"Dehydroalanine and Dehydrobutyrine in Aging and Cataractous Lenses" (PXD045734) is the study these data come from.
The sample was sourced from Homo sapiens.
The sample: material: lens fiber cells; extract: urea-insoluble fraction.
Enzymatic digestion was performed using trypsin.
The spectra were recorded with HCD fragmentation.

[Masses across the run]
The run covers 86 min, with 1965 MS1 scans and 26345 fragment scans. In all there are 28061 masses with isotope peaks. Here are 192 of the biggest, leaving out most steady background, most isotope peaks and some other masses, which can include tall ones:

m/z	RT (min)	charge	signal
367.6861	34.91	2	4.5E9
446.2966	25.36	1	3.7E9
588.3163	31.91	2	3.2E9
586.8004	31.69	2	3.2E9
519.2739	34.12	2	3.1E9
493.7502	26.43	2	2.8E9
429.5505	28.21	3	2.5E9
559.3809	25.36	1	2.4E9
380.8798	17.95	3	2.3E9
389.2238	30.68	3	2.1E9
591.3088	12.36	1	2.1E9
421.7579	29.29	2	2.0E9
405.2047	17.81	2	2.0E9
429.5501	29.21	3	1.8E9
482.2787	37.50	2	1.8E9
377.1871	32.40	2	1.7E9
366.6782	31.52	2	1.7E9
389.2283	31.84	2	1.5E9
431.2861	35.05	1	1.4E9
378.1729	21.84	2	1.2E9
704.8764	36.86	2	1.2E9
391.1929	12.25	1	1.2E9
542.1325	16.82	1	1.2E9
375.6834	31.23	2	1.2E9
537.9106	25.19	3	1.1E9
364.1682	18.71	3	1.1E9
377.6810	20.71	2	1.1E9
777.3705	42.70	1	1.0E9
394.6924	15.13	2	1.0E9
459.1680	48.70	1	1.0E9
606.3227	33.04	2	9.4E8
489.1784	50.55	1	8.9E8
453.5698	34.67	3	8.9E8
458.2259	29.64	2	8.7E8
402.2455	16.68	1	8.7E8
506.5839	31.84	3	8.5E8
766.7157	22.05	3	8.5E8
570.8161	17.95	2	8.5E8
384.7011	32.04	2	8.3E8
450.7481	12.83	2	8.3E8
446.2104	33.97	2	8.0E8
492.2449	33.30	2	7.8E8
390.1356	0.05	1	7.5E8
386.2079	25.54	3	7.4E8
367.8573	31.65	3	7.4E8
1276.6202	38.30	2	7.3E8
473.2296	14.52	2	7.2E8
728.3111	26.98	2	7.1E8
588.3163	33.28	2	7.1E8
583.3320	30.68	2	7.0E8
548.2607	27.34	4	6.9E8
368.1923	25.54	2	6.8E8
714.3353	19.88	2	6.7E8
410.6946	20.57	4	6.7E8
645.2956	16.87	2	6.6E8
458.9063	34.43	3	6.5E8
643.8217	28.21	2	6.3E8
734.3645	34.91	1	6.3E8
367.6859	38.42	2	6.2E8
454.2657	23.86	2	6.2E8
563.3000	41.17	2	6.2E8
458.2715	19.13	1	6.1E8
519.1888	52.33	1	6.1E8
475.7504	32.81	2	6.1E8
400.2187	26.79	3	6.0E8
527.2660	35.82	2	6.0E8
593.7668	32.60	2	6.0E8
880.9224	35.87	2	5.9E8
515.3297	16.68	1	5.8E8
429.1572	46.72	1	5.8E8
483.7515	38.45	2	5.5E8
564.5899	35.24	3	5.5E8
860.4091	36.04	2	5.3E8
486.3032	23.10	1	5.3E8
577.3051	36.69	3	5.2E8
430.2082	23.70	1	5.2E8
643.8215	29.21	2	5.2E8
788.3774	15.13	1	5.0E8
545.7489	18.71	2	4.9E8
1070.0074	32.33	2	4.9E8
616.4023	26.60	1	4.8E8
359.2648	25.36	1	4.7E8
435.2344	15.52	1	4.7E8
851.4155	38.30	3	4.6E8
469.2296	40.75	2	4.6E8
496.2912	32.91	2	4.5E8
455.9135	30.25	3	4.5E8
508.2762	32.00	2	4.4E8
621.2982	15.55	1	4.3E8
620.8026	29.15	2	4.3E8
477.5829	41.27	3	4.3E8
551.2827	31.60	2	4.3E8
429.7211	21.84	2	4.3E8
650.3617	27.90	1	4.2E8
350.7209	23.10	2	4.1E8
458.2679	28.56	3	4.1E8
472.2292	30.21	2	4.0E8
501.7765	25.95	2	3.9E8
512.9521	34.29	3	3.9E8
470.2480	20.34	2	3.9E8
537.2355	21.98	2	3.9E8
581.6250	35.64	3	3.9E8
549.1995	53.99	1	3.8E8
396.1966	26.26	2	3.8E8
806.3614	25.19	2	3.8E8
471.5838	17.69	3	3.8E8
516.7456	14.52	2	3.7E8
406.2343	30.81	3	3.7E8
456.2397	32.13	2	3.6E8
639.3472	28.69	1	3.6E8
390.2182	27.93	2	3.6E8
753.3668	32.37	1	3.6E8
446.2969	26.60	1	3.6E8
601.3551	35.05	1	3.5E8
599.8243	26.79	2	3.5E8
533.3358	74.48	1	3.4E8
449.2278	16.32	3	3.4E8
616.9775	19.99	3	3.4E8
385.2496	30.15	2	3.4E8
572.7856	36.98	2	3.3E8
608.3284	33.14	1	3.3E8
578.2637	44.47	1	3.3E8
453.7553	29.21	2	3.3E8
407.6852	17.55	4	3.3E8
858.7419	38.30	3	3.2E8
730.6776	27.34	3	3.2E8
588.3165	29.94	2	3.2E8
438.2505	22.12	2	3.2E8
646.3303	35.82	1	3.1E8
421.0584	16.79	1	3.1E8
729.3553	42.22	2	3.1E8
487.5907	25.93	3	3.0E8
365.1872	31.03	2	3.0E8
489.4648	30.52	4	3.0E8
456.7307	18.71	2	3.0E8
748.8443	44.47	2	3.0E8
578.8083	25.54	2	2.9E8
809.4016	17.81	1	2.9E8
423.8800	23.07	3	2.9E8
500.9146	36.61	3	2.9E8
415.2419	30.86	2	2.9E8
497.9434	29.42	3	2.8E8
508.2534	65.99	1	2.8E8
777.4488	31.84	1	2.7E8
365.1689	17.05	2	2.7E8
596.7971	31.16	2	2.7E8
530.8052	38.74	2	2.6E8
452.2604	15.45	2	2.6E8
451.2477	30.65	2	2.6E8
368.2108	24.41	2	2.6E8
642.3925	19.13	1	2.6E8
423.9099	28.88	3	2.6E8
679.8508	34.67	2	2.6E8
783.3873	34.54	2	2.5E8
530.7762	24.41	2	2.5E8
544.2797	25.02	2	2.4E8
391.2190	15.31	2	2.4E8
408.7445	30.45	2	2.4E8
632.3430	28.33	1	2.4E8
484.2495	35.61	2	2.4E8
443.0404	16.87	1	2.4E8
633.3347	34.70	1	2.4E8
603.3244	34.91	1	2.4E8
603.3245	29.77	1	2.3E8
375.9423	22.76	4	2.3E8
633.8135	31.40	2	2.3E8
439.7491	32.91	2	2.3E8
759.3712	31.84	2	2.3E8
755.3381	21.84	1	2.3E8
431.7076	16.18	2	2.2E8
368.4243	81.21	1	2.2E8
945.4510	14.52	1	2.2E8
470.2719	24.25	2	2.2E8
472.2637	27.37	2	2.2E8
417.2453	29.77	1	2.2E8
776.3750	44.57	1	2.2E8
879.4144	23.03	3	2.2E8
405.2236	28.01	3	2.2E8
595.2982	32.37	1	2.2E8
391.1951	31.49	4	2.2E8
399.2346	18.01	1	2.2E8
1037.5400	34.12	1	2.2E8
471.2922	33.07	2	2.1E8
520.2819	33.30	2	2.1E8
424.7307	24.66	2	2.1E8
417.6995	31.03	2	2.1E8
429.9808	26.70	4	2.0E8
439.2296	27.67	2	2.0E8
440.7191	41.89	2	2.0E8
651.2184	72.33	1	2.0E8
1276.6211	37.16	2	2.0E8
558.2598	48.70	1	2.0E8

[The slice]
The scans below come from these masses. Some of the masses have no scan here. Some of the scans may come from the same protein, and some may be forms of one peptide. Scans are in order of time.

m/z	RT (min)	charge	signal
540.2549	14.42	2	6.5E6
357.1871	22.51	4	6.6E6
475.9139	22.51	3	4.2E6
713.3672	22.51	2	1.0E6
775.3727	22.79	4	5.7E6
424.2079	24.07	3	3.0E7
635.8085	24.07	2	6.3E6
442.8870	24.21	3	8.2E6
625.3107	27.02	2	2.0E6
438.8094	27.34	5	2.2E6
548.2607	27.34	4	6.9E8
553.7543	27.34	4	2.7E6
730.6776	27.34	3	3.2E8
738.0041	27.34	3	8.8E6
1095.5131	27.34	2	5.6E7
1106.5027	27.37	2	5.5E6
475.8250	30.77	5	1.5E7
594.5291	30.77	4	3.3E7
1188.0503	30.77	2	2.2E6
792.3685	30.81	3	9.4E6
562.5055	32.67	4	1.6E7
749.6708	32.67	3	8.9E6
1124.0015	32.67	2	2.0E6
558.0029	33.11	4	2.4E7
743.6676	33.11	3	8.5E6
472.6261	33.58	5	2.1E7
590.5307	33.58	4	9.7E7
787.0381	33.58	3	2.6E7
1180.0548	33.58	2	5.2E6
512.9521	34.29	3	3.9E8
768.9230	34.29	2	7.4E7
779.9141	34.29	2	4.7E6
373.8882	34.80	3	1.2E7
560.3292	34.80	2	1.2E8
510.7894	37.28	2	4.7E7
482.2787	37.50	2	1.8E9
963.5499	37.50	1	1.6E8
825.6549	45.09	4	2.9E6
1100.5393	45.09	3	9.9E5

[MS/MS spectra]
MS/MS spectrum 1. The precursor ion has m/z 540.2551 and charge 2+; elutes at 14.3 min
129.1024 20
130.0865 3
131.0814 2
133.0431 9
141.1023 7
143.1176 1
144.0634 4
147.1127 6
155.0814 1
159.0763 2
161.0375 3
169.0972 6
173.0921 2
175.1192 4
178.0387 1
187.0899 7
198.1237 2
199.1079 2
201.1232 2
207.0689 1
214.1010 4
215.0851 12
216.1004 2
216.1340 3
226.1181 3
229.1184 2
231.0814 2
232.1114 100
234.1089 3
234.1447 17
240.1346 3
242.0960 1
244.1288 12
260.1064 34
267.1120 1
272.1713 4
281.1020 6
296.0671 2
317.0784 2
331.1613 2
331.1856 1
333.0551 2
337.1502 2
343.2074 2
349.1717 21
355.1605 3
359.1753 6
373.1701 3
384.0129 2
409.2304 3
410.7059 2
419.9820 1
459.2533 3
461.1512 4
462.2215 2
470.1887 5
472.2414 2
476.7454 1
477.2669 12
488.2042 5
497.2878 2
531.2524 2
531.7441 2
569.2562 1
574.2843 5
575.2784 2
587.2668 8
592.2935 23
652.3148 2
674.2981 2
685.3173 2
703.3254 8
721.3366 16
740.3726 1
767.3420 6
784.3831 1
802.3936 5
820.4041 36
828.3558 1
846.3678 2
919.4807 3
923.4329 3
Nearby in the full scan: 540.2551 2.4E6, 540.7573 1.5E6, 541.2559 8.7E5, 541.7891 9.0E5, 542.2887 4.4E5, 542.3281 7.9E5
Annotation:
147.1127  y1
234.1447  y2
349.1717  y3
477.2669  y4
592.2935  y5
721.3366  y6
820.4041  y7
410.7059  y7²⁺
919.4807  y8
260.1064  b2
359.1753  b3
846.3678  b7
129.1024  y1-H2O
130.0865  y1-NH3
216.1340  y2-H2O
331.1613  y3-H2O
459.2533  y4-H2O
574.2843  y5-H2O
703.3254  y6-H2O
802.3936  y7-H2O
242.0960  b2-H2O
828.3558  b7-H2O
133.0431  a1
232.1114  a2
531.2524  parent-H2O²⁺
531.7441  parent-NH3²⁺
201.1232  internal-VE-CO
229.1184  internal-VE
244.1288  internal-DK
355.1605  internal-EDK-H2O
373.1701  internal-EDK
472.2414  internal-VEDK
Matches:
- C(cam)VVEDKN(deam)SK - 0.99
Source protein: Limbic system-associated membrane protein (LSAMP, Q13449)

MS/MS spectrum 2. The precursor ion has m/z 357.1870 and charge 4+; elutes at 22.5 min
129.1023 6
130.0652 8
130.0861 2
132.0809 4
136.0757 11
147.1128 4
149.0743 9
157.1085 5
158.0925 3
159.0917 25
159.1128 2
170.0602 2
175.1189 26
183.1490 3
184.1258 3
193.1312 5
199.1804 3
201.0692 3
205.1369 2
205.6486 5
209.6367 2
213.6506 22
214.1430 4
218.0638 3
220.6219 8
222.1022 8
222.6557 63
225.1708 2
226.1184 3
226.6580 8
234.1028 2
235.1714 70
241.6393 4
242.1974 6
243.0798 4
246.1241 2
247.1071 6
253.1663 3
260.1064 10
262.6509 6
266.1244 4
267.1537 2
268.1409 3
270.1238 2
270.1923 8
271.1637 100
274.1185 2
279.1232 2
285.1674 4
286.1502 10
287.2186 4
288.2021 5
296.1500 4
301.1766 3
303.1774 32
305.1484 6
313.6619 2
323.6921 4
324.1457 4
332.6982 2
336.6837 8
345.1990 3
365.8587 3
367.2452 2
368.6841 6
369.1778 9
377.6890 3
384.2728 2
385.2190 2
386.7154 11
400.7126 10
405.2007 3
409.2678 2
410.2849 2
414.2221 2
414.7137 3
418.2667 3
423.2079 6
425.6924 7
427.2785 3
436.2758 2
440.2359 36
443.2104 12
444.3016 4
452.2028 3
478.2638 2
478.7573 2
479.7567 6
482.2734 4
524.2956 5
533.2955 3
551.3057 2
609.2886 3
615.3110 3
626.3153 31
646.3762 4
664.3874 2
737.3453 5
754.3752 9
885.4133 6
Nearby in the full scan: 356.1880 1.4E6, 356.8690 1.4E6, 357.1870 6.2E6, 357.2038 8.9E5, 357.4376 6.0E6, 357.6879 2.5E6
Annotation:
175.1189  y1
303.1774  y2
440.2359  y3
220.6219  y3²⁺
626.3153  y4
313.6619  y4²⁺
754.3752  y5
377.6890  y5²⁺
885.4133  y6
443.2104  y6²⁺
270.1923  b2
213.6506  b3²⁺
271.1637  b4²⁺
336.6837  b5²⁺
400.7126  b6²⁺
157.1085  y1-H2O
158.0925  y1-NH3
285.1674  y2-H2O
286.1502  y2-NH3
423.2079  y3-NH3
609.2886  y4-NH3
305.1484  y4-NH3²⁺
737.3453  y5-NH3
369.1778  y5-NH3²⁺
253.1663  b2-NH3
409.2678  b3-NH3
205.1369  b3-NH3²⁺
524.2956  b4-NH3
262.6509  b4-NH3²⁺
242.1974  a2
260.1064  internal-MQ
266.1244  internal-HQ
296.1500  internal-WH-CO
324.1457  internal-WH
385.2190  internal-IRD
452.2028  internal-QWH
159.0917  imm W
Matches:
- RIRDMQWHQR - 0.99
Source protein: Beta-crystallin B2 (CRYBB2, P43320)

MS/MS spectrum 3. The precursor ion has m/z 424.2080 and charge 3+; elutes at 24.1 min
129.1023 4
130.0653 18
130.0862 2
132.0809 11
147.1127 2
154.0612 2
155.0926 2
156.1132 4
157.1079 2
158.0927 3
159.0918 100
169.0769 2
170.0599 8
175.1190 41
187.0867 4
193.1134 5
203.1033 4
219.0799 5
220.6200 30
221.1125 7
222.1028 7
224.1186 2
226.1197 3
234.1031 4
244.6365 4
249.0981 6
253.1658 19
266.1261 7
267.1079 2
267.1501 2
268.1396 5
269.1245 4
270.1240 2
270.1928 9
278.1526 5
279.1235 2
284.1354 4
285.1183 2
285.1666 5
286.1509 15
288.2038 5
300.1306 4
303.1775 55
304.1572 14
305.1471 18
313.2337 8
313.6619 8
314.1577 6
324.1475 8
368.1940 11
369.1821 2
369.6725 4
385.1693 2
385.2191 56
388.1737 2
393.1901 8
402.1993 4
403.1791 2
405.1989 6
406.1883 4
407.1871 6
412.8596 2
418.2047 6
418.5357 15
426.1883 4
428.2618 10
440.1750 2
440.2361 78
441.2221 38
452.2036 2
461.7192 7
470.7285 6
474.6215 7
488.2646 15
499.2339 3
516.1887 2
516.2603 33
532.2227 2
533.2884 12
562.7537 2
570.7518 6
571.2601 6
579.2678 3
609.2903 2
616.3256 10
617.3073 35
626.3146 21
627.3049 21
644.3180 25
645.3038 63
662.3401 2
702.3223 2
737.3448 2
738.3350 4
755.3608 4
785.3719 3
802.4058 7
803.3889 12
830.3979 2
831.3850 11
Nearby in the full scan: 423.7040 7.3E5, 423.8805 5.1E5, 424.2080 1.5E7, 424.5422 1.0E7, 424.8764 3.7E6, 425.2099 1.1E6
Compared with scan 2, the neutral mass is about 155.12 Da lighter. Recurring here: that scan's y1, y2, y3, y3²⁺, y4 and y4²⁺.
Annotation:
175.1190  y1
303.1775  y2
440.2361  y3
220.6200  y3²⁺
626.3146  y4
313.6619  y4²⁺
755.3608  y5
579.2678  y8²⁺
270.1928  b2
385.2191  b3
193.1134  b3²⁺
516.2603  b4
645.3038  b5
831.3850  b6
157.1079  y1-H2O
158.0927  y1-NH3
285.1666  y2-H2O
286.1509  y2-NH3
609.2903  y4-NH3
305.1471  y4-NH3²⁺
738.3350  y5-NH3
369.6725  y5-NH3²⁺
570.7518  y8-NH3²⁺
253.1658  b2-NH3
368.1940  b3-NH3
499.2339  b4-NH3
407.1871  b6-H2O²⁺
488.2646  a4
617.3073  a5
803.3889  a6
418.2047  parent-H2O³⁺
418.5357  parent-NH3³⁺
266.1261  internal-HQ
324.1475  internal-WH
403.1791  internal-RDM
452.2036  internal-WHQ
532.2227  internal-RDMQ(deam)
159.0918  imm W
Matches:
- IRDMQ(deam)WHQR - 0.99
Source protein: Beta-crystallin B2 (CRYBB2, P43320)

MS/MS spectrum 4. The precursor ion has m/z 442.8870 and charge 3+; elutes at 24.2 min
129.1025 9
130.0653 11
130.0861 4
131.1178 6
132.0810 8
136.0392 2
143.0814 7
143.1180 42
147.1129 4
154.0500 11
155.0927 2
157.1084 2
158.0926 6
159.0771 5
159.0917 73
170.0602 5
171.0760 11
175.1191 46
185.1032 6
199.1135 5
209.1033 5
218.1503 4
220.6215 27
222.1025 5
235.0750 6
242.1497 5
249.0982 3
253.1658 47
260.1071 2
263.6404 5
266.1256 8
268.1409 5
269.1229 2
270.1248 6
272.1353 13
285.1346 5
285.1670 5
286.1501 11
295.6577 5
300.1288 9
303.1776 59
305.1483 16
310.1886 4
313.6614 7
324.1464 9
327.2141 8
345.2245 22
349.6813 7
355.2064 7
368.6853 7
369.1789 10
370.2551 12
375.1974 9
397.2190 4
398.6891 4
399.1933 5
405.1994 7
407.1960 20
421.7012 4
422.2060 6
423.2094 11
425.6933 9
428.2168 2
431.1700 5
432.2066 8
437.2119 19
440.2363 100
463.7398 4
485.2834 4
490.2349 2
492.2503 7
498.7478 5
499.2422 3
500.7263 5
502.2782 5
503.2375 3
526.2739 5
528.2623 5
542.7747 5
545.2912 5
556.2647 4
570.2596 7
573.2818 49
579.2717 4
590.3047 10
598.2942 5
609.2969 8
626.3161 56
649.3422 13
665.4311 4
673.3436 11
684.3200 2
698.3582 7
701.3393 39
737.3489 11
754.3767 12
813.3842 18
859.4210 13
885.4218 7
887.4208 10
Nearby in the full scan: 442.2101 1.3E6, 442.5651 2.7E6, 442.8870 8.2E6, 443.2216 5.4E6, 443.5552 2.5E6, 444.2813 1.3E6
Against scan 3, this peptide measures about 56.04 Da heavier. The peaks in common include that scan's y1, y2, y3, y3²⁺, y4 and y4²⁺. Shifted by that mass: scan 3's b5 to 701.3393, b6 to 887.4208.
Annotation:
175.1191  y1
303.1776  y2
440.2363  y3
220.6215  y3²⁺
626.3161  y4
313.6614  y4²⁺
754.3767  y5
885.4218  y6
500.7263  y7²⁺
327.2141  b2
573.2818  b4
701.3393  b5
887.4208  b6
157.1084  y1-H2O
158.0926  y1-NH3
285.1670  y2-H2O
286.1501  y2-NH3
423.2094  y3-NH3
305.1483  y4-NH3²⁺
737.3489  y5-NH3
369.1789  y5-NH3²⁺
570.2596  y8-NH3²⁺
310.1886  b2-NH3
684.3200  b5-NH3
143.1180  a1
673.3436  a5
859.4210  a6
437.2119  parent-NH3³⁺
260.1071  internal-MQ
266.1256  internal-HQ
272.1353  internal-RD
324.1464  internal-WH
159.0917  imm W
Matches:
- (cam)-IRDMQWHQR - 0.70
Source protein: Beta-crystallin B2 (CRYBB2, P43320), if the peptide is right

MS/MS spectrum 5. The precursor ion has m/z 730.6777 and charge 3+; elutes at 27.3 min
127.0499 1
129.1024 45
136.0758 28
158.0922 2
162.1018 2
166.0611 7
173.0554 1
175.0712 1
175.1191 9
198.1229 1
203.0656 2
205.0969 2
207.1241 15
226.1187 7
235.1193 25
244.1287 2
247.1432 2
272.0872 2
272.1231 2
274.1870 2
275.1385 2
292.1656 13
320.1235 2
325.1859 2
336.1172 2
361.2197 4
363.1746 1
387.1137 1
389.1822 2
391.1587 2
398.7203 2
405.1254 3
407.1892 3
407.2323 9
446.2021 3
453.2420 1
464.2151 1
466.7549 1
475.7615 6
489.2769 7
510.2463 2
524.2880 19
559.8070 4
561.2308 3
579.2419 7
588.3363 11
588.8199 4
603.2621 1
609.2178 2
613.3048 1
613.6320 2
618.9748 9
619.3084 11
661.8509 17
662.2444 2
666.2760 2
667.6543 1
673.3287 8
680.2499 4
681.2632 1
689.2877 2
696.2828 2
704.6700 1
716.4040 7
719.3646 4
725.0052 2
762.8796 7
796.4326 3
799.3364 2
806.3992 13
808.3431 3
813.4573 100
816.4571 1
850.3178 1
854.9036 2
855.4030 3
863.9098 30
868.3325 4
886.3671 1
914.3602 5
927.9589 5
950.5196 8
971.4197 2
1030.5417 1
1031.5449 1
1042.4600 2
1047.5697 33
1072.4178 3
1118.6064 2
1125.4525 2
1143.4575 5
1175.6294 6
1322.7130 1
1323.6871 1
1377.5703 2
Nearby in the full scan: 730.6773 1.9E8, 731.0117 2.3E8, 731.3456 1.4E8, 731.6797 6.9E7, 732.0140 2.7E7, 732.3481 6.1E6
Annotation:
175.1191  y1
274.1870  y2
361.2197  y3
489.2769  y4
716.4040  y6
813.4573  y7
407.2323  y7²⁺
950.5196  y8
475.7615  y8²⁺
1047.5697  y9
524.2880  y9²⁺
1118.6064  y10
559.8070  y10²⁺
1175.6294  y11
661.8509  y12²⁺
719.3646  y13²⁺
762.8796  y14²⁺
806.3992  y15²⁺
863.9098  y16²⁺
927.9589  y17²⁺
618.9748  y17³⁺
673.3287  y18³⁺
173.0554  b2
336.1172  b3
464.2151  b4
579.2419  b5
666.2760  b6
868.3325  b8
1072.4178  b10
1143.4575  b11
1377.5703  b13
689.2877  b13²⁺
158.0922  y1-NH3
796.4326  y7-NH3
398.7203  y7-NH3²⁺
466.7549  y8-H2O²⁺
1030.5417  y9-NH3
854.9036  y16-H2O²⁺
855.4030  y16-NH3²⁺
446.2021  b4-H2O
561.2308  b5-H2O
850.3178  b8-H2O
1125.4525  b11-H2O
725.0052  parent-NH3³⁺
175.0712  internal-SS
198.1229  internal-PQ-CO
203.0656  internal-DS
205.0969  internal-FG
207.1241  internal-PH-CO
226.1187  internal-PQ
235.1193  internal-PH
244.1287  internal-KD
292.1656  internal-YK
320.1235  internal-DFG
325.1859  internal-PQV
363.1746  internal-HPQ
391.1587  internal-DFGA
405.1254  internal-DSSD
407.1892  internal-DYK
453.2420  internal-PQVQ
136.0758  imm Y
619.3084  y17³⁺ M+1
1031.5449  y9-NH3 M+1
Matches:
- GDYKDSSDFGAPHPQVQSVR - 0.99
Source protein: Beta-crystallin B2 (CRYBB2, P43320)

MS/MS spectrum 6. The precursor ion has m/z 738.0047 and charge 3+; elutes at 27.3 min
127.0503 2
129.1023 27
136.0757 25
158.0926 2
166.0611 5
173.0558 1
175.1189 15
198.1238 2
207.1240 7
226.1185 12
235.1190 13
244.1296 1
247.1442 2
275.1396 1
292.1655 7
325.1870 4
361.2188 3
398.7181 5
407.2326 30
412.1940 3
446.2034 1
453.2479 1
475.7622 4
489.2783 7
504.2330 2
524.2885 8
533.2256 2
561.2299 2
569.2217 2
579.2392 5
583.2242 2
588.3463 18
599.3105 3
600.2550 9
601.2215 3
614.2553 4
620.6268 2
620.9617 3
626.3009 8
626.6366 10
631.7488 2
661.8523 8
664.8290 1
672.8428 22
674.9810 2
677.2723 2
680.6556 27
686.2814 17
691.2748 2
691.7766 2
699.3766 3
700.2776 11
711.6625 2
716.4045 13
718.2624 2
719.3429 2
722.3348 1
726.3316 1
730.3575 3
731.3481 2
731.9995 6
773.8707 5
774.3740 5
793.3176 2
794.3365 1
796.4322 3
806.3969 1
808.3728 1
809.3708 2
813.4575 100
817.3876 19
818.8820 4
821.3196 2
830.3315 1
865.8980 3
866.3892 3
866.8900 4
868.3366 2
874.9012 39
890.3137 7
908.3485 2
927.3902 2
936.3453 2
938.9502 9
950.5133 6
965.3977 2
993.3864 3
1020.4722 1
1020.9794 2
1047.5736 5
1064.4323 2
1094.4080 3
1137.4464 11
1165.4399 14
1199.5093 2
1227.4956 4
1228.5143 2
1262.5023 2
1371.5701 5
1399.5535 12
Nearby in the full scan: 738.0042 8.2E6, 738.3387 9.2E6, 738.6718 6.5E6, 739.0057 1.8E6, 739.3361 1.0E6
Against scan 5, the neutral mass is about 21.98 Da heavier. Shared peaks include scan 5's y6, y7, y7²⁺, y8, y8²⁺, y9, y9²⁺ and y12²⁺. Shifted by that mass, divided by the ion's charge: scan 5's b8 to 890.3137, b10 to 1094.4080, b11 to 1165.4399, b13 to 1399.5535, b13²⁺ to 700.2776.
Annotation:
175.1189  y1
361.2188  y3
489.2783  y4
588.3463  y5
716.4045  y6
813.4575  y7
407.2326  y7²⁺
950.5133  y8
475.7622  y8²⁺
1047.5736  y9
524.2885  y9²⁺
661.8523  y12²⁺
730.3575  y13²⁺
773.8707  y14²⁺
817.3876  y15²⁺
874.9012  y16²⁺
938.9502  y17²⁺
626.3009  y17³⁺
1020.4722  y18²⁺
680.6556  y18³⁺
173.0558  b2
579.2392  b5
890.3137  b8
1094.4080  b10
1165.4399  b11
583.2242  b11²⁺
1262.5023  b12
631.7488  b12²⁺
1399.5535  b13
700.2776  b13²⁺
158.0926  y1-NH3
699.3766  y6-NH3
796.4322  y7-NH3
398.7181  y7-NH3²⁺
865.8980  y16-H2O²⁺
866.3892  y16-NH3²⁺
446.2034  b4-H2O
561.2299  b5-H2O
691.2748  b13-H2O²⁺
1137.4464  a11
731.9995  parent-H2O³⁺
198.1238  internal-PQ-CO
207.1240  internal-PH-CO
226.1185  internal-PQ
235.1190  internal-PH
244.1296  internal-KD
292.1655  internal-YK
325.1870  internal-PQV
453.2479  internal-PQVQ
136.0757  imm Y
626.6366  y17³⁺ M+1
691.7766  b13-H2O²⁺ M+1
774.3740  y14²⁺ M+1
866.8900  y16-NH3²⁺ M+1
1020.9794  y18²⁺ M+1
Matches:
- GDYKDSSDFGAPHPQVQSVR, carrying a sodium ion in place of a proton (+21.982 Da) at an undetermined site - 0.90
Source protein: Beta-crystallin B2 (CRYBB2, P43320)

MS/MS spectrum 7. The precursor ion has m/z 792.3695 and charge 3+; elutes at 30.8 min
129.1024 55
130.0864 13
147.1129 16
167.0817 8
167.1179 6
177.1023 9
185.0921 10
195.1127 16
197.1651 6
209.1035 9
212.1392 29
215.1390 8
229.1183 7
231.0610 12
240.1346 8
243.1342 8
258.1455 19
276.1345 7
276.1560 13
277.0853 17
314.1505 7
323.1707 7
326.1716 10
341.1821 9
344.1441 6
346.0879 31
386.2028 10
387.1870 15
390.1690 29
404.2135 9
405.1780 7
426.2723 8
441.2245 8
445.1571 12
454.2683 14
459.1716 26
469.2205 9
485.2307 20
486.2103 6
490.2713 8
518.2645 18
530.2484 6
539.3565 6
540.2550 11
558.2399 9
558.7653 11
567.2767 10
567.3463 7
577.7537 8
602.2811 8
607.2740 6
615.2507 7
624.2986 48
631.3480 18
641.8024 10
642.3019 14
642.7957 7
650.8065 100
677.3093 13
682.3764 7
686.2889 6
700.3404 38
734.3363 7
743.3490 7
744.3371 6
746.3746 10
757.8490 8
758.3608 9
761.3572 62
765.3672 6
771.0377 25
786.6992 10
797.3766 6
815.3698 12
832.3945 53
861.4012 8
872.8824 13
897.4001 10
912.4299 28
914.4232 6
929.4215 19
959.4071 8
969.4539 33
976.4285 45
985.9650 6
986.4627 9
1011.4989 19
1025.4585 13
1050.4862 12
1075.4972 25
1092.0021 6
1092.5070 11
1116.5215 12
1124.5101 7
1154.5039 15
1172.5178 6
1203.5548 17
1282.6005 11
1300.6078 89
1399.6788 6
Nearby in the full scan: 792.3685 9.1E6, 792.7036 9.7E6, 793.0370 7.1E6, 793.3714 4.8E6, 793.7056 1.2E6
Annotation:
147.1129  y1
276.1560  y2
404.2135  y3
567.2767  y4
624.2986  y5
761.3572  y6
832.3945  y7
969.4539  y8
485.2307  y8²⁺
1116.5215  y9
558.7653  y9²⁺
1203.5548  y10
602.2811  y10²⁺
1300.6078  y11
650.8065  y11²⁺
1399.6788  y12
700.3404  y12²⁺
757.8490  y13²⁺
815.3698  y14²⁺
872.8824  y15²⁺
929.4215  y16²⁺
985.9650  y17²⁺
276.1345  b2
405.1780  b3
518.2645  b4
631.3480  b5
746.3746  b6
861.4012  b7
976.4285  b8
1075.4972  b9
1050.4862  b18²⁺
129.1024  y1-H2O
130.0864  y1-NH3
258.1455  y2-H2O
386.2028  y3-H2O
387.1870  y3-NH3
607.2740  y5-NH3
743.3490  y6-H2O
744.3371  y6-NH3
1282.6005  y11-H2O
641.8024  y11-H2O²⁺
212.1392  b2-CH4SO
341.1821  b3-CH4SO
454.2683  b4-CH4SO
567.3463  b5-CH4SO
682.3764  b6-CH4SO
912.4299  b8-CH4SO
959.4071  b8-NH3
1011.4989  b9-CH4SO
490.2713  a4
771.0377  parent-CH4SO³⁺
786.6992  parent-NH3³⁺
167.0817  internal-PS-H2O
185.0921  internal-PS
209.1035  internal-HA
215.1390  internal-EI-CO
229.1183  internal-ID
231.0610  internal-DD
243.1342  internal-EI
277.0853  internal-M(ox)E
344.1441  internal-IDD
346.0879  internal-DDD
390.1690  internal-M(ox)EI
445.1571  internal-DDDV
459.1716  internal-IDDD
469.2205  internal-PSFH
486.2103  internal-HGYQ
540.2550  internal-PSFHA
642.3019  y11-H2O²⁺ M+1
986.4627  y17²⁺ M+1
Matches:
- KM(ox)EIIDDDVPSFHAHGYQEK - 0.99
Source protein: Beta-crystallin B2 (CRYBB2, P43320)

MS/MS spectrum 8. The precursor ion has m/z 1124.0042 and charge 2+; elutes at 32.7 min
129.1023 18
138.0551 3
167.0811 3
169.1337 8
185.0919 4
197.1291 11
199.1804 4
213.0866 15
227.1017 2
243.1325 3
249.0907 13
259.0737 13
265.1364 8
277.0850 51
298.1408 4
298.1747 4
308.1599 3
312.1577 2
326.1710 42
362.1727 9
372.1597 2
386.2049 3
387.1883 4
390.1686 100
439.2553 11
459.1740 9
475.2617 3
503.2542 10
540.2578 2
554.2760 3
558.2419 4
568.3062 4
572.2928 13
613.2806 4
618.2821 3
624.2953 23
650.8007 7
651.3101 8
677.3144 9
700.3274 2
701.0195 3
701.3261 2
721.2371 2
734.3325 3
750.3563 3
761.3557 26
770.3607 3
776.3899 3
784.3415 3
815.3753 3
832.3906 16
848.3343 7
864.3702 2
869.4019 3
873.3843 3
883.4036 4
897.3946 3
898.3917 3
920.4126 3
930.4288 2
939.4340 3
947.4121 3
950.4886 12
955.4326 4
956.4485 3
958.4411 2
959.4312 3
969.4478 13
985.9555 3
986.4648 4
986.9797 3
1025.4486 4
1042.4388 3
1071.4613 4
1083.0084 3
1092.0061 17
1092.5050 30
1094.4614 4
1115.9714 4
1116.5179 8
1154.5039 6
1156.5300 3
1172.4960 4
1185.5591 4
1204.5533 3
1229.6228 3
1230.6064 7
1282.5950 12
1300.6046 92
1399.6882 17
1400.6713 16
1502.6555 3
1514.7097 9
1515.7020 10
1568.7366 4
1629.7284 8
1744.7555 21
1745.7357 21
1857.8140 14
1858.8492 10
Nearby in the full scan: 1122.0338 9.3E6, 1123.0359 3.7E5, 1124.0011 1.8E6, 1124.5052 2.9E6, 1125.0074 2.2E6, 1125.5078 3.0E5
Relative to scan 7, this peptide measures about 128.09 Da lighter. The peaks in common include that scan's y8, y9, y11, y11²⁺, y12, y12²⁺, y14²⁺ and y17²⁺. Shifted by that mass: that scan's b3 to 277.0850 (b2 here), b4 to 390.1686 (b3 here), b5 to 503.2542 (b4 here), b6 to 618.2821 (b5 here), b8 to 848.3343 (b7 here).
Annotation:
624.2953  y5
761.3557  y6
832.3906  y7
969.4478  y8
1116.5179  y9
1300.6046  y11
650.8007  y11²⁺
1399.6882  y12
700.3274  y12²⁺
1514.7097  y13
1629.7284  y14
815.3753  y14²⁺
1744.7555  y15
1857.8140  y16
985.9555  y17²⁺
277.0850  b2
390.1686  b3
503.2542  b4
618.2821  b5
848.3343  b7
947.4121  b8
129.1023  y1-H2O
386.2049  y3-H2O
387.1883  y3-NH3
1185.5591  y10-H2O
1282.5950  y11-H2O
864.3702  y15-NH3²⁺
920.4126  y16-H2O²⁺
213.0866  b2-CH4SO
259.0737  b2-H2O
326.1710  b3-CH4SO
372.1597  b3-H2O
439.2553  b4-CH4SO
883.4036  b8-CH4SO
1042.4388  b18-NH3²⁺
249.0907  a2
362.1727  a3
1092.0061  parent-CH4SO²⁺
167.0811  internal-PS-H2O
169.1337  internal-VP-CO
185.0919  internal-PS
197.1291  internal-VP
243.1325  internal-EI
459.1740  internal-IDDD
540.2578  internal-PSFHA
677.3144  internal-PSFHAH
986.4648  y17²⁺ M+1
1092.5050  parent-CH4SO²⁺ M+1
1515.7020  y13 M+1
Matches:
- M(ox)EIIDDDVPSFHAHGYQEK - 0.99
Source protein: Beta-crystallin B2 (CRYBB2, P43320)

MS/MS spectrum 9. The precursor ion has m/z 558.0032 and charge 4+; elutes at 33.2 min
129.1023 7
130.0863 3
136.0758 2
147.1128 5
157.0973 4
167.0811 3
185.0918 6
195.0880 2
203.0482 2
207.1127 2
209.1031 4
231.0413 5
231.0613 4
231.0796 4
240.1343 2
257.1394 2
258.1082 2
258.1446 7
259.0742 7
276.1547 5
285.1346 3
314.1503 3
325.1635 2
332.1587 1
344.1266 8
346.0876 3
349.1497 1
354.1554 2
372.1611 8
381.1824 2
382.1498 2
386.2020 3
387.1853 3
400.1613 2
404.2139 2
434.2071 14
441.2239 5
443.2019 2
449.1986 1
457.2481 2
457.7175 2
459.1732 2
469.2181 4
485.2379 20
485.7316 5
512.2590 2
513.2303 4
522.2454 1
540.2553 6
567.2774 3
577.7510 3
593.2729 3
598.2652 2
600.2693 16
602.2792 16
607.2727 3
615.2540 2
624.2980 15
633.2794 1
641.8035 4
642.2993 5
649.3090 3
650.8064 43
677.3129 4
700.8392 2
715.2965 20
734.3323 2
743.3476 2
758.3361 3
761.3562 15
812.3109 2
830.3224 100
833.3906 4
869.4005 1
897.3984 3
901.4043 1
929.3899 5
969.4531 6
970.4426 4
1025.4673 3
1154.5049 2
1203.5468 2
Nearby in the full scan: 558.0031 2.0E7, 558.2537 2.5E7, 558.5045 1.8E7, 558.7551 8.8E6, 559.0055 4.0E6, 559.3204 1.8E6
Against scan 8, the neutral mass is about 18.01 Da lighter. Shared peaks include scan 8's y5, y6, y8 and y11²⁺. Moved by the same mass: that scan's b2 to 259.0742, b3 to 372.1611, b4 to 485.2379, b5 to 600.2693, b7 to 830.3224.
Annotation:
147.1128  y1
276.1547  y2
404.2139  y3
567.2774  y4
624.2980  y5
761.3562  y6
381.1824  y6²⁺
969.4531  y8
1203.5468  y10
602.2792  y10²⁺
650.8064  y11²⁺
434.2071  y11³⁺
259.0742  b2
372.1611  b3
485.2379  b4
600.2693  b5
715.2965  b6
830.3224  b7
929.3899  b8
129.1023  y1-H2O
130.0863  y1-NH3
258.1446  y2-H2O
386.2020  y3-H2O
387.1853  y3-NH3
607.2727  y5-NH3
743.3476  y6-H2O
593.2729  y10-H2O²⁺
641.8035  y11-H2O²⁺
642.2993  y11-NH3²⁺
812.3109  b7-H2O
231.0796  a2
457.2481  a4
157.0973  internal-PS-CO
167.0811  internal-PS-H2O
185.0918  internal-PS
195.0880  internal-HG
209.1031  internal-HA
231.0613  internal-DD
257.1394  internal-FH-CO
258.1082  internal-QE
285.1346  internal-FH
314.1503  internal-PSF-H2O
332.1587  internal-PSF
346.0876  internal-DDD
349.1497  internal-GYQ
443.2019  internal-SFHA
459.1732  internal-IDDD
469.2181  internal-PSFH
540.2553  internal-PSFHA
677.3129  internal-PSFHAH
136.0758  imm Y
Matches:
- M(ox)E(-h2o)IIDDDVPSFHAHGYQEK - 0.85
Source protein: Beta-crystallin B2 (CRYBB2, P43320)

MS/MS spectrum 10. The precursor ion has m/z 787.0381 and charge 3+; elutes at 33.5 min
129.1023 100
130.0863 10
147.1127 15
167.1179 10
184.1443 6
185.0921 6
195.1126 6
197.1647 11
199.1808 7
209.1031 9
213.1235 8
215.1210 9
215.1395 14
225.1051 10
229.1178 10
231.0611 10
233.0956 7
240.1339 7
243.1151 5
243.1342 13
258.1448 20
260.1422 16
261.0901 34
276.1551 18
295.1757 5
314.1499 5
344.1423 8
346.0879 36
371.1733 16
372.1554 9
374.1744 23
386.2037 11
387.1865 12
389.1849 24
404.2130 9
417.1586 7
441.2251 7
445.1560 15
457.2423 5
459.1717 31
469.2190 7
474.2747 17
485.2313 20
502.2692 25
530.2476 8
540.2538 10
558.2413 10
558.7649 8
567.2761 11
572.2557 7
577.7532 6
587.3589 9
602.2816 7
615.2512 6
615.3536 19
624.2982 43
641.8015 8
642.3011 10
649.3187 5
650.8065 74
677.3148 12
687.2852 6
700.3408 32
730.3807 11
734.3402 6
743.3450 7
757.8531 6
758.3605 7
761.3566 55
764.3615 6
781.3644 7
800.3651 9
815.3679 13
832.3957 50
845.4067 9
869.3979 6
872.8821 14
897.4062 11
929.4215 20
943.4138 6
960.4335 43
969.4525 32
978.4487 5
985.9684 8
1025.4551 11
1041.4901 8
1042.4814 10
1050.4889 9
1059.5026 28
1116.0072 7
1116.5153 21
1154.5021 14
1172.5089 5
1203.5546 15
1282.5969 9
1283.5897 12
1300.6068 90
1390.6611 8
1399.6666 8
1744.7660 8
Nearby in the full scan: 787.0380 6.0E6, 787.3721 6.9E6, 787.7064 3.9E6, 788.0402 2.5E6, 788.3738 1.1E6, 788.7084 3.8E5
Against scan 7, the neutral mass is about 15.99 Da lighter. Recurring here: scan 7's y11²⁺, y12, y12²⁺, y13²⁺, y14²⁺, y15²⁺, y16²⁺ and y17²⁺. Shifted by that mass: that scan's b2 to 260.1422, b3 to 389.1849, b4 to 502.2692, b5 to 615.3536, b6 to 730.3807.
Annotation:
147.1127  y1
276.1551  y2
404.2130  y3
567.2761  y4
624.2982  y5
761.3566  y6
832.3957  y7
969.4525  y8
485.2313  y8²⁺
1116.5153  y9
558.7649  y9²⁺
1203.5546  y10
602.2816  y10²⁺
1300.6068  y11
650.8065  y11²⁺
1399.6666  y12
700.3408  y12²⁺
757.8531  y13²⁺
815.3679  y14²⁺
1744.7660  y15
872.8821  y15²⁺
929.4215  y16²⁺
985.9684  y17²⁺
1050.4889  y18²⁺
1116.0072  y19²⁺
260.1422  b2
389.1849  b3
502.2692  b4
615.3536  b5
730.3807  b6
845.4067  b7
960.4335  b8
1059.5026  b9
1390.6611  b12
764.3615  b13²⁺
978.4487  b17²⁺
1042.4814  b18²⁺
129.1023  y1-H2O
130.0863  y1-NH3
258.1448  y2-H2O
386.2037  y3-H2O
387.1865  y3-NH3
743.3450  y6-H2O
1282.5969  y11-H2O
1283.5897  y11-NH3
641.8015  y11-H2O²⁺
243.1151  b2-NH3
371.1733  b3-H2O
372.1554  b3-NH3
943.4138  b8-NH3
1041.4901  b9-H2O
474.2747  a4
587.3589  a5
781.3644  parent-NH3³⁺
185.0921  internal-PS
209.1031  internal-HA
215.1395  internal-EI-CO
229.1178  internal-ID
231.0611  internal-DD
233.0956  internal-ME-CO
243.1342  internal-EI
261.0901  internal-ME
344.1423  internal-IDD
346.0879  internal-DDD
374.1744  internal-MEI
445.1560  internal-DDDV
459.1717  internal-IDDD
469.2190  internal-PSFH
540.2538  internal-PSFHA
677.3148  internal-PSFHAH
642.3011  y11-H2O²⁺ M+1
758.3605  y13²⁺ M+1
Matches:
- KMEIIDDDVPSFHAHGYQEK - 0.99
Source protein: Beta-crystallin B2 (CRYBB2, P43320)

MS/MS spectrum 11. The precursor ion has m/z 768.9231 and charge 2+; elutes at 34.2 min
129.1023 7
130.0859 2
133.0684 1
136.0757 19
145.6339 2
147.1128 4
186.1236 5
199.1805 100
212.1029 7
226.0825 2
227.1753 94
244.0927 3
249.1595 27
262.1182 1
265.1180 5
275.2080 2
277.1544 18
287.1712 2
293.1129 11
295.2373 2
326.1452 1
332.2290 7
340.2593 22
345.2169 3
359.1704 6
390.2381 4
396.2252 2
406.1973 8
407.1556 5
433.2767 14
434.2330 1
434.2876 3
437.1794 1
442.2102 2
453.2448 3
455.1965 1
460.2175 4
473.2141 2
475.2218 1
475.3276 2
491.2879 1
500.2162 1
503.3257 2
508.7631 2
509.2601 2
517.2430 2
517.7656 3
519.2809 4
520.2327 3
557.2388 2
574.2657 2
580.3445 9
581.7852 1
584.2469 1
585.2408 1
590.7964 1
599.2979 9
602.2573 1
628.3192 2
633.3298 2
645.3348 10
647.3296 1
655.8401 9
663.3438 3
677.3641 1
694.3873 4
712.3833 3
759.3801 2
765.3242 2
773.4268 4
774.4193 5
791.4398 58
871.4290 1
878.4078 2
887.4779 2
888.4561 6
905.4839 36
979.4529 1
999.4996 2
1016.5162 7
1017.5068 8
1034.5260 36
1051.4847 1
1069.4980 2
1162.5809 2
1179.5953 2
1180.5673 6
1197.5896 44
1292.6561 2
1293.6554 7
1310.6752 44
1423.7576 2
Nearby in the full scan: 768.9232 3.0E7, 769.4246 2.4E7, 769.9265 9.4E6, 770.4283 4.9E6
Annotation:
147.1128  y1
275.2080  y2
332.2290  y3
433.2767  y4
580.3445  y5
694.3873  y6
791.4398  y7
396.2252  y7²⁺
905.4839  y8
453.2448  y8²⁺
1034.5260  y9
517.7656  y9²⁺
1197.5896  y10
599.2979  y10²⁺
1310.6752  y11
655.8401  y11²⁺
1423.7576  y12
712.3833  y12²⁺
227.1753  b2
340.2593  b3
503.3257  b4
129.1023  y1-H2O
130.0859  y1-NH3
677.3641  y6-NH3
773.4268  y7-H2O
774.4193  y7-NH3
887.4779  y8-H2O
888.4561  y8-NH3
1016.5162  y9-H2O
1017.5068  y9-NH3
508.7631  y9-H2O²⁺
1180.5673  y10-NH3
1292.6561  y11-H2O
1293.6554  y11-NH3
647.3296  y11-NH3²⁺
199.1805  a2
475.3276  a4
186.1236  internal-GK
212.1029  internal-NP
226.0825  internal-EN-H2O
244.0927  internal-EN
249.1595  internal-LY-CO
262.1182  internal-NF
265.1180  internal-YE-CO
277.1544  internal-LY
287.1712  internal-TGK
293.1129  internal-YE
326.1452  internal-NPN
359.1704  internal-PNF
390.2381  internal-ILY
406.1973  internal-LYE
407.1556  internal-YEN
460.2175  internal-PNFT
473.2141  internal-NPNF
517.2430  internal-PNFTG
519.2809  internal-ILYE
645.3348  internal-PNFTGK
136.0757  imm Y
509.2601  y9-H2O²⁺ M+1
Matches:
- IILYENPNFTGKK - 0.99
Source protein: Beta-crystallin B2 (CRYBB2, P43320)

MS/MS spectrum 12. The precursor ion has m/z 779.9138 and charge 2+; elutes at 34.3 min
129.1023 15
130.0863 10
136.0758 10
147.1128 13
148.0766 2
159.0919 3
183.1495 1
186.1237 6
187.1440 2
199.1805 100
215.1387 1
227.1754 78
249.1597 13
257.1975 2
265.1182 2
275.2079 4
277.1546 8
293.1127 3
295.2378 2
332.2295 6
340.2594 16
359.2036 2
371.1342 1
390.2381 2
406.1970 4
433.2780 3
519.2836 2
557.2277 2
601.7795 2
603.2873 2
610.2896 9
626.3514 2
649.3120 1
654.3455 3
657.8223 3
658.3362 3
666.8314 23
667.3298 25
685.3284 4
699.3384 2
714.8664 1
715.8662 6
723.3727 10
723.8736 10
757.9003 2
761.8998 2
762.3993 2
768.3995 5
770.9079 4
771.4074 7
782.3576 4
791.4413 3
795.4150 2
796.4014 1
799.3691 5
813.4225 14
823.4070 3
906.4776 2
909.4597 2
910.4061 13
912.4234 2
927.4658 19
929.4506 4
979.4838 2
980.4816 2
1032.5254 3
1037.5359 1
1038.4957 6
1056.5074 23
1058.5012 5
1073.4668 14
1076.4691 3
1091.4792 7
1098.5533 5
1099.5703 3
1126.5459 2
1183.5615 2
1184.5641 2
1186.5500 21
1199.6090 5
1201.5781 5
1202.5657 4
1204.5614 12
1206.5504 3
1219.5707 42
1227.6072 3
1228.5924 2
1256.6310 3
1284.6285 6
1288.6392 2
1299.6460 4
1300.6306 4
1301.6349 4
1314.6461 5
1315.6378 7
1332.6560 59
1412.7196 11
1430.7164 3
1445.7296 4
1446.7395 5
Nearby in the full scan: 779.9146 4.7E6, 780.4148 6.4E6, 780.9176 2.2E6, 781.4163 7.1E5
Relative to scan 11, this peptide measures about 21.98 Da heavier. Recurring here: scan 11's b2, b3, y1, y2, y3, y4 and y7. Moved by the same mass, divided by the ion's charge: scan 11's y9 to 1056.5074, y10 to 1219.5707, y10²⁺ to 610.2896, y11 to 1332.6560, y11²⁺ to 666.8314.
Annotation:
147.1128  y1
275.2079  y2
332.2295  y3
433.2780  y4
791.4413  y7
1056.5074  y9
1219.5707  y10
610.2896  y10²⁺
1332.6560  y11
666.8314  y11²⁺
1445.7296  y12
723.3727  y12²⁺
227.1754  b2
340.2594  b3
654.3455  b5
979.4838  b8
1126.5459  b9
1227.6072  b10
1284.6285  b11
1412.7196  b12
129.1023  y1-H2O
130.0863  y1-NH3
257.1975  y2-H2O
1038.4957  y9-H2O
601.7795  y10-NH3²⁺
1314.6461  y11-H2O
1315.6378  y11-NH3
657.8223  y11-H2O²⁺
714.8664  y12-NH3²⁺
199.1805  a2
626.3514  a5
1098.5533  a9
1199.6090  a10
1256.6310  a11
770.9079  parent-H2O²⁺
771.4074  parent-NH3²⁺
186.1237  internal-GK
249.1597  internal-LY-CO
277.1546  internal-LY
390.2381  internal-ILY
136.0758  imm Y
667.3298  y11²⁺ M+1
723.8736  y12²⁺ M+1
980.4816  b8 M+1
1446.7395  y12 M+1
Matches:
- IILYENPNFTGKK plus a sodium ion in place of a proton (+21.982 Da), site not determined - 0.90
Source protein: Beta-crystallin B2 (CRYBB2, P43320)

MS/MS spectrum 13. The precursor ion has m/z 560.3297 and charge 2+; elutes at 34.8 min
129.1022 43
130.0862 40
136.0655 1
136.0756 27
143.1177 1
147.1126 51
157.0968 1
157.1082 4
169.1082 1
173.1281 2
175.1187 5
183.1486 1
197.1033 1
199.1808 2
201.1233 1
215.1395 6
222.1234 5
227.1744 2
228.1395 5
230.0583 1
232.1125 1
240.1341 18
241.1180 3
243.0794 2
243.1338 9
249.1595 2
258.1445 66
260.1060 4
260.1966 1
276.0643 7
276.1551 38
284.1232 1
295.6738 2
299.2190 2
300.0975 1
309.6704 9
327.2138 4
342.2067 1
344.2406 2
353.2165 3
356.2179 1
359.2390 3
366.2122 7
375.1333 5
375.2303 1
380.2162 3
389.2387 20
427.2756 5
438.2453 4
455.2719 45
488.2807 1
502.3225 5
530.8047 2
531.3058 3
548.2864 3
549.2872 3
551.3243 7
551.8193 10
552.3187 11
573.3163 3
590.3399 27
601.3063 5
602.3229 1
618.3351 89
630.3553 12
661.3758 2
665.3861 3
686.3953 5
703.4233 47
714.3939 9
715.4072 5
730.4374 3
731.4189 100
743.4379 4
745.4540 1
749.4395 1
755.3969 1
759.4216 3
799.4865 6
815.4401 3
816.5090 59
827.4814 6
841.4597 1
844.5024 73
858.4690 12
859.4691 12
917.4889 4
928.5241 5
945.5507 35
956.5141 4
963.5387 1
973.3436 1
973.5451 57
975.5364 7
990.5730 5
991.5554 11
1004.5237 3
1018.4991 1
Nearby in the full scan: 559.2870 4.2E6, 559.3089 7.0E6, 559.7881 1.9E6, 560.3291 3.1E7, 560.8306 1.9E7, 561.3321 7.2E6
Annotation:
147.1126  y1
276.1551  y2
389.2387  y3
502.3225  y4
665.3861  y5
327.2138  b3
455.2719  b4
228.1395  b4²⁺
618.3351  b5
309.6704  b5²⁺
731.4189  b6
366.2122  b6²⁺
844.5024  b7
973.5451  b8
129.1022  y1-H2O
130.0862  y1-NH3
258.1445  y2-H2O
197.1033  b2-NH3
438.2453  b4-NH3
601.3063  b5-NH3
714.3939  b6-NH3
827.4814  b7-NH3
956.5141  b8-NH3
299.2190  a3
427.2756  a4
590.3399  a5
703.4233  a6
816.5090  a7
945.5507  a8
551.3243  parent-H2O²⁺
551.8193  parent-NH3²⁺
199.1808  internal-LL-CO
215.1395  internal-LE-CO
227.1744  internal-LL
243.1338  internal-LE
356.2179  internal-LLE
136.0756  imm Y
552.3187  parent-NH3²⁺ M+1
Matches:
- RGLQYLLEK - 0.99
Source protein: Beta-crystallin B2 (CRYBB2, P43320)

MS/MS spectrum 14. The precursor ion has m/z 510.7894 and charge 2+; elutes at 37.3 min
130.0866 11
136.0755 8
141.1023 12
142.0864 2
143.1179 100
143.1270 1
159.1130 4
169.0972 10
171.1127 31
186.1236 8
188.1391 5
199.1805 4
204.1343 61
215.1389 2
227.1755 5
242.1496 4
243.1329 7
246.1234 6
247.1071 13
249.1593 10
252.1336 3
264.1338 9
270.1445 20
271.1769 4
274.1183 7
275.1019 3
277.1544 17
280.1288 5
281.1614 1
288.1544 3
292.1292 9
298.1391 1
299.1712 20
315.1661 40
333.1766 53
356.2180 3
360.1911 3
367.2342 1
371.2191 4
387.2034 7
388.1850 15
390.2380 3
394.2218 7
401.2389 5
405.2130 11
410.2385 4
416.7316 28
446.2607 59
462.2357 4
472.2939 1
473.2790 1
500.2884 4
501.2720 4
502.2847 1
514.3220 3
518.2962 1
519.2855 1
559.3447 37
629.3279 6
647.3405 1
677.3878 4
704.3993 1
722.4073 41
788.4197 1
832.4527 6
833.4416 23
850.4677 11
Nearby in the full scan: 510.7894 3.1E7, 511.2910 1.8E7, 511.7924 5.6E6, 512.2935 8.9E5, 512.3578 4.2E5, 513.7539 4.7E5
Annotation:
204.1343  y1
333.1766  y2
446.2607  y3
559.3447  y4
722.4073  y5
850.4677  y6
171.1127  b2
299.1712  b3
462.2357  b4
186.1236  y1-H2O
315.1661  y2-H2O
704.3993  y5-H2O
832.4527  y6-H2O
833.4416  y6-NH3
416.7316  y6-H2O²⁺
281.1614  b3-H2O
143.1179  a2
271.1769  a3
199.1805  internal-LL-CO
215.1389  internal-LE-CO
227.1755  internal-LL
242.1496  internal-LQ
243.1329  internal-LE
249.1593  internal-YL-CO
264.1338  internal-QY-CO
277.1544  internal-YL
292.1292  internal-QY
356.2180  internal-LLE
390.2380  internal-YLL
405.2130  internal-LQY
518.2962  internal-LQYL
136.0755  imm Y
Matches:
- GLQYLLEK(cam) - 0.70
Source protein: Beta-crystallin B2 (CRYBB2, P43320), if the peptide is right

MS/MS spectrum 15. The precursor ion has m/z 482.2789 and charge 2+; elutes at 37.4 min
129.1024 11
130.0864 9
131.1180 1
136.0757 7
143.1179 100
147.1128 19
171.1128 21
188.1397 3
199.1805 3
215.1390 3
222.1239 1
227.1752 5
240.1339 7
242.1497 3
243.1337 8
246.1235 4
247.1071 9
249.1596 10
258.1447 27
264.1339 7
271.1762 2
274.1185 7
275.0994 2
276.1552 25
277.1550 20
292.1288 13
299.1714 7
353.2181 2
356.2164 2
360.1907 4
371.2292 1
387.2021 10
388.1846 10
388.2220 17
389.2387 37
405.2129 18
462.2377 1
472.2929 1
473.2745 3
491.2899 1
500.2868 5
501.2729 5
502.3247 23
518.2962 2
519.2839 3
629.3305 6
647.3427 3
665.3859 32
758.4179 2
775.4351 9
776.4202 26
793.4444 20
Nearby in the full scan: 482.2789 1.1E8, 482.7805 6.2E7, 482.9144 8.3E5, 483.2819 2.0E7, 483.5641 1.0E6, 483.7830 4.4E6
Compared with scan 13, the neutral mass is about 156.10 Da lighter. Recurring here: that scan's y1, y2, y3, y4 and y5. Moved by the same mass: scan 13's b3 to 171.1128 (b2 here), b4 to 299.1714 (b3 here), b5 to 462.2377 (b4 here).
Annotation:
147.1128  y1
276.1552  y2
389.2387  y3
502.3247  y4
665.3859  y5
793.4444  y6
171.1128  b2
299.1714  b3
462.2377  b4
129.1024  y1-H2O
130.0864  y1-NH3
258.1447  y2-H2O
371.2292  y3-H2O
775.4351  y6-H2O
776.4202  y6-NH3
388.2220  y6-H2O²⁺
143.1179  a2
271.1762  a3
473.2745  parent-H2O²⁺
199.1805  internal-LL-CO
215.1390  internal-LE-CO
227.1752  internal-LL
242.1497  internal-LQ
243.1337  internal-LE
249.1596  internal-YL-CO
264.1339  internal-QY-CO
277.1550  internal-YL
292.1288  internal-QY
356.2164  internal-LLE
405.2129  internal-LQY
518.2962  internal-LQYL
519.2839  internal-YLLE
136.0757  imm Y
Matches:
- GLQYLLEK - 0.99
Source protein: Beta-crystallin B2 (CRYBB2, P43320)

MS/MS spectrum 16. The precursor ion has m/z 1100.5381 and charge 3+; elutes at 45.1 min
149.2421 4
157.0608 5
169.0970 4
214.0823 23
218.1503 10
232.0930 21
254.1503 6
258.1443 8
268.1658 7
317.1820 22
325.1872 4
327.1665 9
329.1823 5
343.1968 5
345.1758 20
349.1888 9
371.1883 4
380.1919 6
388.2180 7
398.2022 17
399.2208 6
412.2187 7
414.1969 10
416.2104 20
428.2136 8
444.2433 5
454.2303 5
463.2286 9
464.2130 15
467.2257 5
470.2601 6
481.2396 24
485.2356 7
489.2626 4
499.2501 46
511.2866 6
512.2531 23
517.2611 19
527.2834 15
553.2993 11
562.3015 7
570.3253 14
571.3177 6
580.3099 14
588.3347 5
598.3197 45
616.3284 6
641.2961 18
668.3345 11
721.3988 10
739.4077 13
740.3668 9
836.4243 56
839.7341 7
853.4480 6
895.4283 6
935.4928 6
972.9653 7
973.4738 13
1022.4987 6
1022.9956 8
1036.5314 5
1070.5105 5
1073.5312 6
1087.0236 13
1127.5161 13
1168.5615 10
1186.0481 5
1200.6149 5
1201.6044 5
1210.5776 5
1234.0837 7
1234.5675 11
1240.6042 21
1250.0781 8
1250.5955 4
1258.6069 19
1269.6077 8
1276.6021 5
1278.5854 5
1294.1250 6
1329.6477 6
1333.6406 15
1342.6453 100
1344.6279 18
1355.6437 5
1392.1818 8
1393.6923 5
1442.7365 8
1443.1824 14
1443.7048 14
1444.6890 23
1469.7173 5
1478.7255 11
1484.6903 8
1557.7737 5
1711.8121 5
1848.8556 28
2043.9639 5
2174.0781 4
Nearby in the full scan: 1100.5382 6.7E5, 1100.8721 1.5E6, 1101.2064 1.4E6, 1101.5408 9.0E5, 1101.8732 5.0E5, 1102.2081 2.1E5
Annotation:
218.1503  y2
349.1888  y3
512.2531  y4
641.2961  y5
740.3668  y6
853.4480  y7
1070.5105  y9
1127.5161  y10
1240.6042  y11
1355.6437  y12
1484.6903  y13
1711.8121  y16
1848.8556  y17
1258.6069  y23²⁺
1294.1250  y24²⁺
1342.6453  y25²⁺
1392.1818  y26²⁺
232.0930  b3
345.1758  b4
416.2104  b5
517.2611  b6
616.3284  b7
836.4243  y7-NH3
1250.0781  y23-NH3²⁺
1333.6406  y25-H2O²⁺
1469.7173  y28-NH3²⁺
157.0608  b2-H2O
214.0823  b3-H2O
327.1665  b4-H2O
398.2022  b5-H2O
499.2501  b6-H2O
598.3197  b7-H2O
317.1820  a4
388.2180  a5
588.3347  a7
169.0970  internal-PA
258.1443  internal-SGL
268.1658  internal-VPA
329.1823  internal-SGLA
343.1968  internal-GLAT
668.3345  internal-PGLERD
Matches:
- SSGLATVPAPGLERDHGAVEDLGGC(cam)LVEYMAK - 0.99
Source protein: Phakinin (BFSP2, Q13515)

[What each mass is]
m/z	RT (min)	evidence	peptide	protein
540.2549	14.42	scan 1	C(cam)VVEDKN(deam)SK	LSAMP
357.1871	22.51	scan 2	RIRDMQWHQR	CRYBB2
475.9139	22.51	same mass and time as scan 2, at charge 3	RIRDMQWHQR	CRYBB2
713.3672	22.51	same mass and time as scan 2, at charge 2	RIRDMQWHQR	CRYBB2
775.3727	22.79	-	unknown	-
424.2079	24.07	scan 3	IRDMQ(deam)WHQR	CRYBB2
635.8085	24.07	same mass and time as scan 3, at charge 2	IRDMQ(deam)WHQR	CRYBB2
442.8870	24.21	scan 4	(cam)-IRDMQWHQR (uncertain)	CRYBB2, if the peptide is right
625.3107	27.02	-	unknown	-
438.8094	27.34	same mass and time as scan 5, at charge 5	GDYKDSSDFGAPHPQVQSVR	CRYBB2
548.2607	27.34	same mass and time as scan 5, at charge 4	GDYKDSSDFGAPHPQVQSVR	CRYBB2
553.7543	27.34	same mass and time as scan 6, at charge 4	GDYKDSSDFGAPHPQVQSVR plus a sodium ion in place of a proton (+21.982 Da), site not determined	CRYBB2
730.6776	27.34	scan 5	GDYKDSSDFGAPHPQVQSVR	CRYBB2
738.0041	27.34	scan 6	GDYKDSSDFGAPHPQVQSVR and a sodium ion in place of a proton (+21.982 Da), position not fixed by the fragments	CRYBB2
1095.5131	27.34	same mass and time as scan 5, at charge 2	GDYKDSSDFGAPHPQVQSVR	CRYBB2
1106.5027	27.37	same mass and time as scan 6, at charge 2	GDYKDSSDFGAPHPQVQSVR plus a sodium ion in place of a proton (+21.982 Da), site not determined	CRYBB2
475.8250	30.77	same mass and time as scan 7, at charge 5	KM(ox)EIIDDDVPSFHAHGYQEK	CRYBB2
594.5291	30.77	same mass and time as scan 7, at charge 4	KM(ox)EIIDDDVPSFHAHGYQEK	CRYBB2
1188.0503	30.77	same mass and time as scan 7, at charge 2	KM(ox)EIIDDDVPSFHAHGYQEK	CRYBB2
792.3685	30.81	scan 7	KM(ox)EIIDDDVPSFHAHGYQEK	CRYBB2
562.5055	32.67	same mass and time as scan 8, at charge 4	M(ox)EIIDDDVPSFHAHGYQEK	CRYBB2
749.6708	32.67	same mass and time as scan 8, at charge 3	M(ox)EIIDDDVPSFHAHGYQEK	CRYBB2
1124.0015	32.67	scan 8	M(ox)EIIDDDVPSFHAHGYQEK	CRYBB2
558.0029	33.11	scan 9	M(ox)E(-h2o)IIDDDVPSFHAHGYQEK	CRYBB2
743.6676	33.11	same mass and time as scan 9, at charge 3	M(ox)E(-h2o)IIDDDVPSFHAHGYQEK	CRYBB2
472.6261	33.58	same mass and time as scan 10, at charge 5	KMEIIDDDVPSFHAHGYQEK	CRYBB2
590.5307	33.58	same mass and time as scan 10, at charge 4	KMEIIDDDVPSFHAHGYQEK	CRYBB2
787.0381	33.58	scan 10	KMEIIDDDVPSFHAHGYQEK	CRYBB2
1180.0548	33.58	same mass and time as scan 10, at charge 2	KMEIIDDDVPSFHAHGYQEK	CRYBB2
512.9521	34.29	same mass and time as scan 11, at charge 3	IILYENPNFTGKK	CRYBB2
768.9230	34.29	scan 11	IILYENPNFTGKK	CRYBB2
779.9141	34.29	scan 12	IILYENPNFTGKK, carrying a sodium ion in place of a proton (+21.982 Da) at an undetermined site	CRYBB2
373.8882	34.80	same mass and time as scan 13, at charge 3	RGLQYLLEK	CRYBB2
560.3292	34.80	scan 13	RGLQYLLEK	CRYBB2
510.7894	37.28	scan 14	GLQYLLEK(cam) (uncertain)	CRYBB2, if the peptide is right
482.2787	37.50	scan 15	GLQYLLEK	CRYBB2
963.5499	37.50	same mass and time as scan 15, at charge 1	GLQYLLEK	CRYBB2
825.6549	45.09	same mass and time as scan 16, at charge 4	SSGLATVPAPGLERDHGAVEDLGGC(cam)LVEYMAK	BFSP2
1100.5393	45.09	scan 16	SSGLATVPAPGLERDHGAVEDLGGC(cam)LVEYMAK	BFSP2

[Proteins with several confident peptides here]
- Scans 2, 3, 5, 6, 7, 8, 9, 10, 11, 12, 13 and 15: 8 peptides of Beta-crystallin B2 (CRYBB2, P43320). These scans cover residues 109-140 and 160-198 of its 205 residues. Scans 4 and 14 may belong here too.